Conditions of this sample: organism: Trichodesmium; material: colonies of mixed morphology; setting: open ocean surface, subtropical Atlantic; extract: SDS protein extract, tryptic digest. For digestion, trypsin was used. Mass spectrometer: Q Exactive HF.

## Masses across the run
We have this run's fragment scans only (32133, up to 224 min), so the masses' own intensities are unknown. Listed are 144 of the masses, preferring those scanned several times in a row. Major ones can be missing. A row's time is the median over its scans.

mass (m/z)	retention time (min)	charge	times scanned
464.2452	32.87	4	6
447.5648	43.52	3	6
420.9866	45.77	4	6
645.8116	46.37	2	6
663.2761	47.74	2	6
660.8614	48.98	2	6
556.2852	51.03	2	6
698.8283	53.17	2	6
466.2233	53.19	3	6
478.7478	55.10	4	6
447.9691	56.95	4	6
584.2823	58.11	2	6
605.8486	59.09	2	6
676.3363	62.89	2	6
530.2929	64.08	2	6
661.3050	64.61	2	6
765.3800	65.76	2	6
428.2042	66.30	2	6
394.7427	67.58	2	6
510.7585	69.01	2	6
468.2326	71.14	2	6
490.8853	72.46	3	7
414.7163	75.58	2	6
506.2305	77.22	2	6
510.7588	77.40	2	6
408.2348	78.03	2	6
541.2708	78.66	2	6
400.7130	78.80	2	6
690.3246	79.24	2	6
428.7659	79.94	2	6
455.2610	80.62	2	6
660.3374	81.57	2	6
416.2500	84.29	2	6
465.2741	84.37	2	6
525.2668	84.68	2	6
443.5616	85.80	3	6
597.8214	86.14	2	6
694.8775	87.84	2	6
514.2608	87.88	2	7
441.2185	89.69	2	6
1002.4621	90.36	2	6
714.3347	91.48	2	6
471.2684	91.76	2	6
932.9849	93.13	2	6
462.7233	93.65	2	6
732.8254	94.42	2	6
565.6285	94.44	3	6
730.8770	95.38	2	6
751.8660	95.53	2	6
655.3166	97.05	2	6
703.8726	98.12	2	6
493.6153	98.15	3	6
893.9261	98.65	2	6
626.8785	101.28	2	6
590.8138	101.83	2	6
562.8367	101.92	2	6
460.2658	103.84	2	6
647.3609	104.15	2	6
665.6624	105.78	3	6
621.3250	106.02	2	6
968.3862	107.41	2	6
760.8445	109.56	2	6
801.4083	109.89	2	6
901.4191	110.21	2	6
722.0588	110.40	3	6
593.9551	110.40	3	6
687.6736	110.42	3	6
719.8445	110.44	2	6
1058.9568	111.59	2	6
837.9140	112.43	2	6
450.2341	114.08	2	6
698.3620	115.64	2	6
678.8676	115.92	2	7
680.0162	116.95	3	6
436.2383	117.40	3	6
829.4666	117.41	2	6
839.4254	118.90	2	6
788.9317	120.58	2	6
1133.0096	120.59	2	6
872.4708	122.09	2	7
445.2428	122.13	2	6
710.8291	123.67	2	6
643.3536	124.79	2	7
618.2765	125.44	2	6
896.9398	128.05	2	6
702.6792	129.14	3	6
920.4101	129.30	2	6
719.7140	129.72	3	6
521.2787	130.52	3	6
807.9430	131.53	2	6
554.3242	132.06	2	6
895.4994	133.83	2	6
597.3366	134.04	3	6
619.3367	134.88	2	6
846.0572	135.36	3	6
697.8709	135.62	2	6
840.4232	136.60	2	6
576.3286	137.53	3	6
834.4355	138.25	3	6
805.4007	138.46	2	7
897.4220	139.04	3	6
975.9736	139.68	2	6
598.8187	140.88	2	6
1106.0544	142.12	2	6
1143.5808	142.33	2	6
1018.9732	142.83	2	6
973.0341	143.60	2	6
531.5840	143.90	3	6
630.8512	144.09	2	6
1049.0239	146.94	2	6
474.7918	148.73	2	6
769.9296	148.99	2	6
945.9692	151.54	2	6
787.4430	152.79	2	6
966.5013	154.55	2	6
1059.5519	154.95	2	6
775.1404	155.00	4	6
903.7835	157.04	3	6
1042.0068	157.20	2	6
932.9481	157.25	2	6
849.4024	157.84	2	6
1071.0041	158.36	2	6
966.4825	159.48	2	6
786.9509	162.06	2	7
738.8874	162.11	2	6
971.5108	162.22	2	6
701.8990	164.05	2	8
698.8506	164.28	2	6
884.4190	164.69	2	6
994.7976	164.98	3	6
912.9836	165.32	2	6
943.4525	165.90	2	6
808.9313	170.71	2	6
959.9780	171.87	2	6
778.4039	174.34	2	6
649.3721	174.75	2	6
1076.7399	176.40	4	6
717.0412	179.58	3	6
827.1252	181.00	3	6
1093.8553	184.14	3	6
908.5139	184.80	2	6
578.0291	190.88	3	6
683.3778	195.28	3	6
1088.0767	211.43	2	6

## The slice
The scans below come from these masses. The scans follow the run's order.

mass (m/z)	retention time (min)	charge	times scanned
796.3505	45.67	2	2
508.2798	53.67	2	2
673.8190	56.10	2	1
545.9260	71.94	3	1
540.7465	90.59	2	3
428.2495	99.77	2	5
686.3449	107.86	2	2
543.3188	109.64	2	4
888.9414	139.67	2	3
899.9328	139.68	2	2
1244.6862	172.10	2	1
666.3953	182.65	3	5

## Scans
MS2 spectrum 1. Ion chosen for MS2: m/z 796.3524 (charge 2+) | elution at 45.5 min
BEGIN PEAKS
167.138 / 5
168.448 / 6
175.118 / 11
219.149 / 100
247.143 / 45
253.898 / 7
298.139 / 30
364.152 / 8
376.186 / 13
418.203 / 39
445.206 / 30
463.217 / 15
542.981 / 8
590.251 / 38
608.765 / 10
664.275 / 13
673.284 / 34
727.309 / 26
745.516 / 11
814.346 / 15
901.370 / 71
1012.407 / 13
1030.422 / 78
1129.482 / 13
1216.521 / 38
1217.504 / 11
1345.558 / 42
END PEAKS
Suggested sequence: FVESVESSHGDQDR (confidence 99%)
Ion assignments: y1 (175.118); a2 (219.149); b2 (247.143); b3 (376.186); y3 (418.203); b4-18 (445.206); b4 (463.217); y5 (590.251); y11^2+ (608.765); y12-18^2+ (664.275); y12^2+ (673.284); y6 (727.309); y7 (814.346); y8 (901.370); y9-18 (1012.407); y9 (1030.422); y10 (1129.482); y11 (1216.521); y12 (1345.558)

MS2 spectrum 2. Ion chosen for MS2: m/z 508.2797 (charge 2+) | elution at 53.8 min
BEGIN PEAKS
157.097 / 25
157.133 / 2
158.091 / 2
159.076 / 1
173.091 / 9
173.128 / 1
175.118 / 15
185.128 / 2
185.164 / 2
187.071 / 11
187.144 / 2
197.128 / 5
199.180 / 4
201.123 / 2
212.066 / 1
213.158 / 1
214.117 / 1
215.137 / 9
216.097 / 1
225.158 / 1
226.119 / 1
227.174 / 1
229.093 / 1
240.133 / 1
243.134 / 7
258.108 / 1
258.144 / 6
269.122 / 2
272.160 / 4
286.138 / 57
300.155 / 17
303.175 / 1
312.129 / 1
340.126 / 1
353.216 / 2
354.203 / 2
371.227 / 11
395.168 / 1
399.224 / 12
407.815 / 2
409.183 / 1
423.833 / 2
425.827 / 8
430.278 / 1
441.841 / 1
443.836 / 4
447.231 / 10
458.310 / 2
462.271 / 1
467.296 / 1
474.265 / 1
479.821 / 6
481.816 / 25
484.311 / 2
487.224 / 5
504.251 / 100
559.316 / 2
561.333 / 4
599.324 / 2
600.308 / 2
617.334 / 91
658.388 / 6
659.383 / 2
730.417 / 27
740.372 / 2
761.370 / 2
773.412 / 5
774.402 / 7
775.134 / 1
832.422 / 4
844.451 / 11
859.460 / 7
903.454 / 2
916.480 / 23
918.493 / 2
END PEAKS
Suggested sequence: VGEIIGGSQR (confidence 90%) or VGELIGGSQR (confidence 10%)
Mass alone cannot separate the I and L versions.
Ion assignments for the first candidate: b2 (157.097); y1-17 (158.091); internal GE-28 (159.076); y1 (175.118); internal GE (187.071); internal II-28 (199.180); internal EI-28 (215.137); internal SQ (216.097); internal II (227.174); internal EI (243.134); a3 (258.144); b3 (286.138); internal GEI (300.155); y2 (303.175); a4 (371.227); b4 (399.224); y4 (447.231); y5-17 (487.224); y5 (504.251); y6-18 (599.324); y6-17 (600.308); y6 (617.334); y7 (730.417); y8 (859.460); y9 (916.480)

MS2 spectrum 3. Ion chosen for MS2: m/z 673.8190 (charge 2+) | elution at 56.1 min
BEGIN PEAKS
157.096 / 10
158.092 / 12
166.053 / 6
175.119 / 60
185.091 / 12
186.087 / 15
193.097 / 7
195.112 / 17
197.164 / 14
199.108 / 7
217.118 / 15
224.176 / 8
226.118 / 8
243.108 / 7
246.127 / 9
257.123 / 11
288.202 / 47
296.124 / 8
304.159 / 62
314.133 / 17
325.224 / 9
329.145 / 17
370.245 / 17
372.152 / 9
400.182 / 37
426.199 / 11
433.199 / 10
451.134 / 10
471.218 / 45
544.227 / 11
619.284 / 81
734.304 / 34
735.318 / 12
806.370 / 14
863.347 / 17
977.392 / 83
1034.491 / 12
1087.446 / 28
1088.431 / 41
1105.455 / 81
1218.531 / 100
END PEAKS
Suggested sequence: KIQGGCFGFM[Oxidation]SR (confidence 80%)
Ion assignments: y1-17 (158.092); y1 (175.119); internal QG (186.087); b2-18 (224.176); internal QGG (243.108); b3 (370.245); y10-18^2+ (544.227); y7 (863.347); y9 (977.392); y10-18 (1087.446); y10-17 (1088.431); y10 (1105.455); y11 (1218.531)

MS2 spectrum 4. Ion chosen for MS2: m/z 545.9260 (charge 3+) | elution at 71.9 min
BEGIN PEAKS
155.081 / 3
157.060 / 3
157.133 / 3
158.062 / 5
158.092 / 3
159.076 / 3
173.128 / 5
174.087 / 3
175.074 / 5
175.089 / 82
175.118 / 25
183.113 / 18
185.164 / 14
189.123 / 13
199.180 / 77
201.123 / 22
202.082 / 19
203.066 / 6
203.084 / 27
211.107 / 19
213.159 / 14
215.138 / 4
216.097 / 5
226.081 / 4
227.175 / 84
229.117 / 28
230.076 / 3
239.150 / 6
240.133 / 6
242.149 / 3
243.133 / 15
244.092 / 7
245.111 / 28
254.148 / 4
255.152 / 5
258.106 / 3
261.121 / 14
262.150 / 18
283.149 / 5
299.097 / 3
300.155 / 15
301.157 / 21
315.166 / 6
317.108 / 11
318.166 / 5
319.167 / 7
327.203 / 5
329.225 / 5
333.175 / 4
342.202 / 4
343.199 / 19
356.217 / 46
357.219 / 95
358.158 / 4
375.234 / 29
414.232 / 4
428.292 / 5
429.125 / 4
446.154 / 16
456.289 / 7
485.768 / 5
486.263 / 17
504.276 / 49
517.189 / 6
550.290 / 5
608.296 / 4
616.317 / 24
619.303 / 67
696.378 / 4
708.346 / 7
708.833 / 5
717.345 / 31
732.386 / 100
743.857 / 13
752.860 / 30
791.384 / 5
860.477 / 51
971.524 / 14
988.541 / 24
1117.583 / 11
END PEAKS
Suggested sequence: MASDNEQKLDELSR (confidence 99%)
Ion assignments: y1-17 (158.092); internal AS (159.076); internal LS-28 (173.128); a2 (175.089); y1 (175.118); internal LS-18 (183.113); internal LS (201.123); internal DN-28 (202.082); internal SD (203.066); b2 (203.084); internal EL-28 (215.138); internal NE-28 (216.097); internal NE-18 (226.081); internal LD (229.117); internal DN (230.076); internal EL (243.133); internal NE (244.092); internal EQ (258.106); y2 (262.150); internal SDN-18 (299.097); internal SDN (317.108); y3-18 (357.219); internal LDE (358.158); y3 (375.234); internal SDNE (446.154); y8-18^2+ (485.768); y4-18 (486.263); y4 (504.276); y9-18^2+ (550.290); y10^2+ (616.317); y5 (619.303); y12-18^2+ (708.346); y12-17^2+ (708.833); y12^2+ (717.345); y6 (732.386); y13-18^2+ (743.857); y13^2+ (752.860); y7 (860.477); y8 (988.541); y9 (1117.583)

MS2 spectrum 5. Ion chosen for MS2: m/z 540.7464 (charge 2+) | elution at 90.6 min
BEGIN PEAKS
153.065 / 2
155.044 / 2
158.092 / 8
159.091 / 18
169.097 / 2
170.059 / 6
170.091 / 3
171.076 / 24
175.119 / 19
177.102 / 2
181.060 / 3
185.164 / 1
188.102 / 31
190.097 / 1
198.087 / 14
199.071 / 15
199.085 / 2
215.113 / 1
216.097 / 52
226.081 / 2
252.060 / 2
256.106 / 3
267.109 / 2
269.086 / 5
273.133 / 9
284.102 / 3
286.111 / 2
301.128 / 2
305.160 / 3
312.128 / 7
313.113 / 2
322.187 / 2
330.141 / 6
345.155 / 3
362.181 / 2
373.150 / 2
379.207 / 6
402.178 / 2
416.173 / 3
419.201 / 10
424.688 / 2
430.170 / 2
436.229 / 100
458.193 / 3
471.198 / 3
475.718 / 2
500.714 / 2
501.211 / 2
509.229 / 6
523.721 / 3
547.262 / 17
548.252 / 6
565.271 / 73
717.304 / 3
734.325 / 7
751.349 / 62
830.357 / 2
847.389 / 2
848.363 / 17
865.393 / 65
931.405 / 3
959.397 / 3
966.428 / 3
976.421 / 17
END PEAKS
Suggested sequence: NTNWEGGFR (confidence 99%)
Ion assignments: y1-17 (158.092); immonium W (159.091); y1 (175.119); a2 (188.102); b2-18 (198.087); b2-17 (199.071); b2 (216.097); internal NW-28 (273.133); internal NW (301.128); y2-17 (305.160); b3-18 (312.128); b3-17 (313.113); y2 (322.187); b3 (330.141); y3-17 (362.181); internal WEG (373.150); y3 (379.207); internal TNW (402.178); y4-17 (419.201); y7-17^2+ (424.688); internal NWE (430.170); y4 (436.229); y5-18 (547.262); y5 (565.271); y6-17 (734.325); y6 (751.349); y7-18 (847.389); y7-17 (848.363); y7 (865.393)

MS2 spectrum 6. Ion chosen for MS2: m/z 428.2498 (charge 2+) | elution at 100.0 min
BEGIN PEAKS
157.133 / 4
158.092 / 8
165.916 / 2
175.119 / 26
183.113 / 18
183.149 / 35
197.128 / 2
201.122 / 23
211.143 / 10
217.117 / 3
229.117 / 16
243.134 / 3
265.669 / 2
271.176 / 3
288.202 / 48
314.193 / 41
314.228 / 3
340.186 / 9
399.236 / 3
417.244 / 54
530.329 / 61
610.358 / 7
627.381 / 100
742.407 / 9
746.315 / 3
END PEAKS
Suggested sequence: unknown

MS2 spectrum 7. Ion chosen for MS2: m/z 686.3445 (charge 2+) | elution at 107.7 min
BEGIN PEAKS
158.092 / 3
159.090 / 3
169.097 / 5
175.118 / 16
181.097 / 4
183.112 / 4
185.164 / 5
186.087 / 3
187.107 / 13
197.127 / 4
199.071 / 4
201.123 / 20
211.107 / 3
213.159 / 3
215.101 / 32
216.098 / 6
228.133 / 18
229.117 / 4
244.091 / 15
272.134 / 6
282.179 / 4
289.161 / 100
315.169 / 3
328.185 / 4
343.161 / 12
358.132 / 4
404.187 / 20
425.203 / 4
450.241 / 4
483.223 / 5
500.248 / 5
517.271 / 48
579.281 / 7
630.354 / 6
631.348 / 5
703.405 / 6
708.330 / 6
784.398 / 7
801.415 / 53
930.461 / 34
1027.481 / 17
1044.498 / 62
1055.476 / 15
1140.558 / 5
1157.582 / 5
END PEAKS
Suggested sequence: VDLNENGILDNR (confidence 99%)
Ion assignments: y1-17 (158.092); y1 (175.118); a2 (187.107); internal DL-28 (201.123); b2 (215.101); internal NE-28 (216.098); internal LN (228.133); internal DL (229.117); internal NE (244.091); y2-17 (272.134); y2 (289.161); b3 (328.185); internal DLN (343.161); internal NEN (358.132); y3 (404.187); b4-17 (425.203); y4-17 (500.248); y4 (517.271); y5 (630.354); y7-17 (784.398); y7 (801.415); y8 (930.461); y9-17 (1027.481); y9 (1044.498); y10-17 (1140.558); y10 (1157.582)

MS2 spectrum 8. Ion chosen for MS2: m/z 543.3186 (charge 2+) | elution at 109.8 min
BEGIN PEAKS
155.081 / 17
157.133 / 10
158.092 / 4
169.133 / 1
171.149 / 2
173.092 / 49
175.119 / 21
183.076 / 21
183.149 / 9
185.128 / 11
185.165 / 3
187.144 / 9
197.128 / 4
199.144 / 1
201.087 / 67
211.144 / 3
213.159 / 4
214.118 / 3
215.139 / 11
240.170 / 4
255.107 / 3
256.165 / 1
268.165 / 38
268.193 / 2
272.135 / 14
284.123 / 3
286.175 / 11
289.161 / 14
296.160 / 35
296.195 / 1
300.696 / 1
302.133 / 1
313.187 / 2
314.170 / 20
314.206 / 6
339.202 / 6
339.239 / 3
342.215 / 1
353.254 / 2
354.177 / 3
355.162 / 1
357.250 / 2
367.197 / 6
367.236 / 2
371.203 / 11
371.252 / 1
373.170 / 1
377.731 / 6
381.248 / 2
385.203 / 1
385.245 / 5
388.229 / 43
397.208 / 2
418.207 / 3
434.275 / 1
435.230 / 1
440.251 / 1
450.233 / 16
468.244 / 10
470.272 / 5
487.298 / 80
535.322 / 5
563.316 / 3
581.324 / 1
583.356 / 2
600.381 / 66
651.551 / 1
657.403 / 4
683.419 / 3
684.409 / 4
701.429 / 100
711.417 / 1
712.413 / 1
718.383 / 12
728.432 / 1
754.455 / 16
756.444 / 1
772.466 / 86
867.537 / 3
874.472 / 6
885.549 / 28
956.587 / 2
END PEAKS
Suggested sequence: EALATLVVNR (confidence 99%)
Ion assignments: internal AL-28 (157.133); y1-17 (158.092); internal VV-28 (171.149); a2 (173.092); y1 (175.119); b2-18 (183.076); internal AL (185.128); internal LV-28 (185.165); internal TL-28 (187.144); internal TL-18 (197.128); internal VV (199.144); b2 (201.087); internal LV (213.159); internal VN (214.118); internal TL (215.139); internal ALA (256.165); y2-17 (272.135); a3 (286.175); y2 (289.161); b3-18 (296.160); internal TLV-18 (296.195); y5^2+ (300.696); internal VVN (313.187); b3 (314.170); internal TLV (314.206); y6-18^2+ (342.215); b4-18 (367.197); y3-17 (371.203); y7-18^2+ (377.731); b4 (385.203); internal ATLV (385.245); y3 (388.229); y8-18^2+ (434.275); b5-18 (468.244); y4-17 (470.272); y4 (487.298); b6-18 (581.324); y5-17 (583.356); y5 (600.381); y6-18 (683.419); y6-17 (684.409); y6 (701.429); y7-18 (754.455); y7 (772.466); y8-18 (867.537); y8 (885.549); y9 (956.587)

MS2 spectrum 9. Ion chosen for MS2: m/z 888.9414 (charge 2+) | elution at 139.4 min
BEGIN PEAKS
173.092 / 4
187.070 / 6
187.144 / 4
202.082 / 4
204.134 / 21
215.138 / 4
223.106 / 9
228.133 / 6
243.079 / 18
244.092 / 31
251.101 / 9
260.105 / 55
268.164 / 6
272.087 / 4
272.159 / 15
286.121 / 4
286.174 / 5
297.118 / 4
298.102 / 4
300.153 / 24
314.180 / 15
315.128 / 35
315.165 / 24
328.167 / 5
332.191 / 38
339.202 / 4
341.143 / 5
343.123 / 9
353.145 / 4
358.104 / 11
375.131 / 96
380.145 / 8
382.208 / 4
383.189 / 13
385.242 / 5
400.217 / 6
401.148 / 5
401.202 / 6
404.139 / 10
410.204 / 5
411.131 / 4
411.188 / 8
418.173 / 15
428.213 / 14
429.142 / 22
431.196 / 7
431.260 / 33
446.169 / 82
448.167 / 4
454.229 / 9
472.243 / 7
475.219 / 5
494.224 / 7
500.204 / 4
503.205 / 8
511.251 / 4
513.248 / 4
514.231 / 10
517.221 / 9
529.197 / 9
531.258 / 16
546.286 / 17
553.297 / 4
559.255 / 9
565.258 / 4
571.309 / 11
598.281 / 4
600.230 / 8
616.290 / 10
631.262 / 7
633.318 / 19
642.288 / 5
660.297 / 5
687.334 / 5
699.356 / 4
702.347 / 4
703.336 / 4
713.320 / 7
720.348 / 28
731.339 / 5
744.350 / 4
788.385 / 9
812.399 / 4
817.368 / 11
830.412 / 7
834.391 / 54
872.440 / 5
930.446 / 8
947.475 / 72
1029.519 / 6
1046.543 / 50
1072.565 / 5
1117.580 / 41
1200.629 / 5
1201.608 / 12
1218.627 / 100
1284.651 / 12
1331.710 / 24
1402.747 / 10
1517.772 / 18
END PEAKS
Suggested sequence: MQDAITAVINSSDVQGK (confidence 99%)
Ion assignments: internal TA (173.092); internal DA (187.070); internal IT-28 (187.144); internal NS (202.082); y2 (204.134); internal IT (215.138); internal IN (228.133); b2-17 (243.079); internal QD (244.092); b2 (260.105); internal AIT-18 (268.164); internal TAV (272.159); internal AIT (286.174); internal DAI (300.153); y3-18 (314.180); internal QDA (315.128); y3-17 (315.165); y3 (332.191); b3-17 (358.104); b3 (375.131); internal ITAV (385.242); internal DAIT (401.202); internal NSSD (404.139); a4 (418.173); internal QDAI (428.213); b4-17 (429.142); y4 (431.260); b4 (446.169); a5 (531.258); y5 (546.286); b5 (559.255); y6-17 (616.290); y6 (633.318); b6-18 (642.288); b6 (660.297); b7-18 (713.320); y7 (720.348); b7 (731.339); b8-18 (812.399); y8-17 (817.368); b8 (830.412); y8 (834.391); y9-17 (930.446); y9 (947.475); y10-17 (1029.519); y10 (1046.543); y11 (1117.580); y12-17 (1201.608); y12 (1218.627); y13 (1331.710); y14 (1402.747); y15 (1517.772)

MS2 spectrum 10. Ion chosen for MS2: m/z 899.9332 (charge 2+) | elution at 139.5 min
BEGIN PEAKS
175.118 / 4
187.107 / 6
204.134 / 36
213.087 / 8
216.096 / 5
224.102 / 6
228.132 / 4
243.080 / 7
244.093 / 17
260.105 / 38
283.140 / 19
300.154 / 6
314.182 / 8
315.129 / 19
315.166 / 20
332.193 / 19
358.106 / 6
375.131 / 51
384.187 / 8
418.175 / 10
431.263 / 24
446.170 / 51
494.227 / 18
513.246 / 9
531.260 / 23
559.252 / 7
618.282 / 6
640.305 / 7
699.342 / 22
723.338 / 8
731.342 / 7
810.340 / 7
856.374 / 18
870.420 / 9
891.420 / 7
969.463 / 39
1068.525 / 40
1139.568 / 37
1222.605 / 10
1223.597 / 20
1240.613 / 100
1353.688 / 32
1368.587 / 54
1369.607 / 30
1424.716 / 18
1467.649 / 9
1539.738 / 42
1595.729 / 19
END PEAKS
Compared with scan 9, this peptide measures about 21.98 Da heavier. Recurring here: that scan's b2, b3, b4, b5, b7, y2, y3 and y4. Shifted by that mass: that scan's y8 to 856.374, y9 to 969.463, y10 to 1068.525, y11 to 1139.568, y12 to 1240.613.
Suggested sequence: MQDAITAVINSSDVQGK and a sodium ion in place of a proton (+21.982 Da), position not fixed by the fragments (confidence 90%)
Ion assignments: y2-17 (187.107); y2 (204.134); internal QD-28 (216.096); internal IN (228.132); b2-17 (243.080); internal QD (244.093); b2 (260.105); internal DAI (300.154); y3-18 (314.182); internal QDA (315.129); y3-17 (315.166); y3 (332.193); b3-17 (358.106); b3 (375.131); a4 (418.175); y4 (431.263); b4 (446.170); a5 (531.260); b5 (559.252); b7 (731.342); y8 (856.374); p-17^2+ (891.420); y9 (969.463); y10 (1068.525); y11 (1139.568); y12-18 (1222.605); y12-17 (1223.597); y12 (1240.613); y13 (1353.688); b13 (1368.587); y14 (1424.716); b14 (1467.649); y15 (1539.738); b15 (1595.729)

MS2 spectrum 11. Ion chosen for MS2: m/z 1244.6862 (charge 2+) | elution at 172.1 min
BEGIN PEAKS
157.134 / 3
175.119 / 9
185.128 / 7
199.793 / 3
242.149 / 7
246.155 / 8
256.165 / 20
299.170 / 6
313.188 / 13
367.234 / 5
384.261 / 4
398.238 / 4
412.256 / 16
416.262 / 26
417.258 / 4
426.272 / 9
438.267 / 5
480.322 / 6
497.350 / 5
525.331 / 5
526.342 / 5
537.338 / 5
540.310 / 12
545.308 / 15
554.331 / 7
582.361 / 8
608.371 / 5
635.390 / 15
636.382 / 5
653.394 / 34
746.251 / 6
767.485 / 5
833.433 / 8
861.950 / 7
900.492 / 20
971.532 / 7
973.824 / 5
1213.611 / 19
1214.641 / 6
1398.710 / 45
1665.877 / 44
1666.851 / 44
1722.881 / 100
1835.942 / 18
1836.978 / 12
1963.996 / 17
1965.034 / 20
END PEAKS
Suggested sequence: ALAVGLGAIGPGIGQGNAAGQAVEGIAR (confidence 99%)
Ion assignments: a2 (157.134); y1 (175.119); b2 (185.128); internal LGA (242.149); y2 (246.155); b3 (256.165); internal IGQ (299.170); a5 (384.261); b5 (412.256); y4 (416.262); b6 (525.331); y5 (545.308); b7 (582.361); b8-18 (635.390); b8 (653.394); y18^2+ (833.433); y19^2+ (861.950); y9 (900.492); y10 (971.532); y13 (1213.611); y15 (1398.710); y18 (1665.877); y19 (1722.881); y20 (1835.942); y22 (1963.996)

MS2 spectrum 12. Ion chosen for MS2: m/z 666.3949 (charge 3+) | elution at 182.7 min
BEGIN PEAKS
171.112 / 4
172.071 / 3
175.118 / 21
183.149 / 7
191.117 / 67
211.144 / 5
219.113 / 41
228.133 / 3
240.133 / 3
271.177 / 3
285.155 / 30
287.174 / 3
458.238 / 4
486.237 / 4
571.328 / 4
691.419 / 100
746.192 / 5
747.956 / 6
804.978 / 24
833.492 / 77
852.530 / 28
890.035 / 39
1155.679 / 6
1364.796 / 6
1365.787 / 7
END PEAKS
Suggested sequence: AFIGNLPIYRPGLSPILR (confidence 90%)
Ion assignments: internal IG (171.112); internal GN (172.071); y1 (175.118); internal LP-28 (183.149); a2 (191.117); internal LP (211.144); b2 (219.113); internal NL (228.133); y2-17 (271.177); internal IGN (285.155); b5-17 (486.237); y12^2+ (691.419); y13^2+ (747.956); y14^2+ (804.978); y15^2+ (833.492); y8 (852.530); y16^2+ (890.035); y12-17 (1364.796)

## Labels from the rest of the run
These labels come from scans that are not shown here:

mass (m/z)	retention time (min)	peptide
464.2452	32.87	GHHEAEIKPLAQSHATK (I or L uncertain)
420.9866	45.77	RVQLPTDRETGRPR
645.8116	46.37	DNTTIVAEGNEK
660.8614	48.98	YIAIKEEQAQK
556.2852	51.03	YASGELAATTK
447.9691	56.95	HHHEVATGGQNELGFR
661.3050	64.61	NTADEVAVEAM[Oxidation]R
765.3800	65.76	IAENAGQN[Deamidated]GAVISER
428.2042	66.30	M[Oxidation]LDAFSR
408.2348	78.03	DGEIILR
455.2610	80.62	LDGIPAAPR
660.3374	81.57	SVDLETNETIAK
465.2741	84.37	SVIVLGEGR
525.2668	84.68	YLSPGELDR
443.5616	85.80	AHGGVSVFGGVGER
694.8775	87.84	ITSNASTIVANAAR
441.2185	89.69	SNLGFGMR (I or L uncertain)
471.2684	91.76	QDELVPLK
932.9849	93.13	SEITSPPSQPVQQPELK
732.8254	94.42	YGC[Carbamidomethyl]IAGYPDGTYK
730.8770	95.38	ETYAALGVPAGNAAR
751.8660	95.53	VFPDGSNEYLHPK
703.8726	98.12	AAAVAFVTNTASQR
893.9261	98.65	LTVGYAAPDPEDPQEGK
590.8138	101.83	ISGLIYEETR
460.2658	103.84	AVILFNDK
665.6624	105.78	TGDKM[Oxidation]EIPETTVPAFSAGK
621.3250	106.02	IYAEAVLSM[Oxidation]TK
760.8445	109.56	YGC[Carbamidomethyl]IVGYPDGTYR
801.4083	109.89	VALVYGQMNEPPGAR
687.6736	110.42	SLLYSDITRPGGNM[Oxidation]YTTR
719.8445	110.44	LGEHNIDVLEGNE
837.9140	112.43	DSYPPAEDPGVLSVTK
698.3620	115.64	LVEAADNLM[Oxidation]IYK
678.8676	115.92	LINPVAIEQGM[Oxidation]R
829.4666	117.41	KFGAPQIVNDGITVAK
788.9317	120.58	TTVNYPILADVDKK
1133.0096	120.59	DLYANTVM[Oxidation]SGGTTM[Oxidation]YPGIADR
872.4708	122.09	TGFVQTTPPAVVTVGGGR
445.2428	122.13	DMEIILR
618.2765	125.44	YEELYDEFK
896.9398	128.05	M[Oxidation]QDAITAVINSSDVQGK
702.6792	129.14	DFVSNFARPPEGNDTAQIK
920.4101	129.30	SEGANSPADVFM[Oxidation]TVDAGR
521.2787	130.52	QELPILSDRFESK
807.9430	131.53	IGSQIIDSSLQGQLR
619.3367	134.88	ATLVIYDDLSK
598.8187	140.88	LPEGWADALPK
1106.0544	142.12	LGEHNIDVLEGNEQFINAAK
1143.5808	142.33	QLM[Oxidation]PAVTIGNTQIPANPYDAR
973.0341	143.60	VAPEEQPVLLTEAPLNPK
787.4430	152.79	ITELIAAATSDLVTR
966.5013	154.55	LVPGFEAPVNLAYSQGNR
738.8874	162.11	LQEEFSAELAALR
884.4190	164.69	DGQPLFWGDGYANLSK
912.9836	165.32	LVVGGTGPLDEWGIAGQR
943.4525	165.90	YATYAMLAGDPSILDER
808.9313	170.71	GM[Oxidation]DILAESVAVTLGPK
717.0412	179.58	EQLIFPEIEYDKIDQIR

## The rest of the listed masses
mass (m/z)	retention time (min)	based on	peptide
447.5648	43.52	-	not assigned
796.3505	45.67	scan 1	FVESVESSHGDQDR
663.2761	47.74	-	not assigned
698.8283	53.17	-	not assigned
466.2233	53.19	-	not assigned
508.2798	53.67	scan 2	VGEIIGGSQR
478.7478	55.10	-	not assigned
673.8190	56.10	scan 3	KIQGGCFGFM[Oxidation]SR (uncertain)
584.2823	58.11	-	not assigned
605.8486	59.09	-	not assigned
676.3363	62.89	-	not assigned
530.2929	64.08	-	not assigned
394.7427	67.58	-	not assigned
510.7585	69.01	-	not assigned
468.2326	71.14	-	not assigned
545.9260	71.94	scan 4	MASDNEQKLDELSR
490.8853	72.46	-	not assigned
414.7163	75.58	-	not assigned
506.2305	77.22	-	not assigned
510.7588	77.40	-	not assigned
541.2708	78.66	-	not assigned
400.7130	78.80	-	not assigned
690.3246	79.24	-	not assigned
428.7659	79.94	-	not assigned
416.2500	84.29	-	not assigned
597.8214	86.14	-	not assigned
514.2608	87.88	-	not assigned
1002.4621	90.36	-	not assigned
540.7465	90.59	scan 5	NTNWEGGFR
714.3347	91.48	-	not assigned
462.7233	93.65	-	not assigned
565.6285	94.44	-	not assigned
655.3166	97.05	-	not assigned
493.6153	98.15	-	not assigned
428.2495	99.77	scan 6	not assigned
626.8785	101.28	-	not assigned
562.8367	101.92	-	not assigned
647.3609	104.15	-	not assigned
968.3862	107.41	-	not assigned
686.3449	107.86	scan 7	VDLNENGILDNR
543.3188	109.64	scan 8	EALATLVVNR
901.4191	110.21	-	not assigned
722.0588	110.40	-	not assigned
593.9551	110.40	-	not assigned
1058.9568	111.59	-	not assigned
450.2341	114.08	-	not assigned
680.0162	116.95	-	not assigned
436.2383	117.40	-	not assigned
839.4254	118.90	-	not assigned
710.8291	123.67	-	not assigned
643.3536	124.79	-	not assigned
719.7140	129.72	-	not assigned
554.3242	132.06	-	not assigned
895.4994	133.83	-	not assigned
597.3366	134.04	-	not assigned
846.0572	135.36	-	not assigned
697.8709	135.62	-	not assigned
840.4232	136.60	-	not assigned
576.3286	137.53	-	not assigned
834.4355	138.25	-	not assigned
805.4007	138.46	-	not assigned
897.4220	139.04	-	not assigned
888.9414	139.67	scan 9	MQDAITAVINSSDVQGK
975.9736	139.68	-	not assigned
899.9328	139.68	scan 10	MQDAITAVINSSDVQGK + a sodium ion in place of a proton (+21.982 Da) (site open)
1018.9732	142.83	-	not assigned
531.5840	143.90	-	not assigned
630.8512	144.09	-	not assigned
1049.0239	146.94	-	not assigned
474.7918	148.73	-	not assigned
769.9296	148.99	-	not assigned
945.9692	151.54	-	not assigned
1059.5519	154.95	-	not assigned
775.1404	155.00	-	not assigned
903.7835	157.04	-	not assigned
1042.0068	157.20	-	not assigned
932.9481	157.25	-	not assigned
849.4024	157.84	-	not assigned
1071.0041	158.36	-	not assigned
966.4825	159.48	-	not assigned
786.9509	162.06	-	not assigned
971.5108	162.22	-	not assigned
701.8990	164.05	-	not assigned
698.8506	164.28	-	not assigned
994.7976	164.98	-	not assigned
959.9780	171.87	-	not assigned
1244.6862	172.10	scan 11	ALAVGLGAIGPGIGQGNAAGQAVEGIAR
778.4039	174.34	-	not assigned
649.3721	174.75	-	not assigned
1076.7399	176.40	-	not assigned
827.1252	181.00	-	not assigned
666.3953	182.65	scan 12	AFIGNLPIYRPGLSPILR
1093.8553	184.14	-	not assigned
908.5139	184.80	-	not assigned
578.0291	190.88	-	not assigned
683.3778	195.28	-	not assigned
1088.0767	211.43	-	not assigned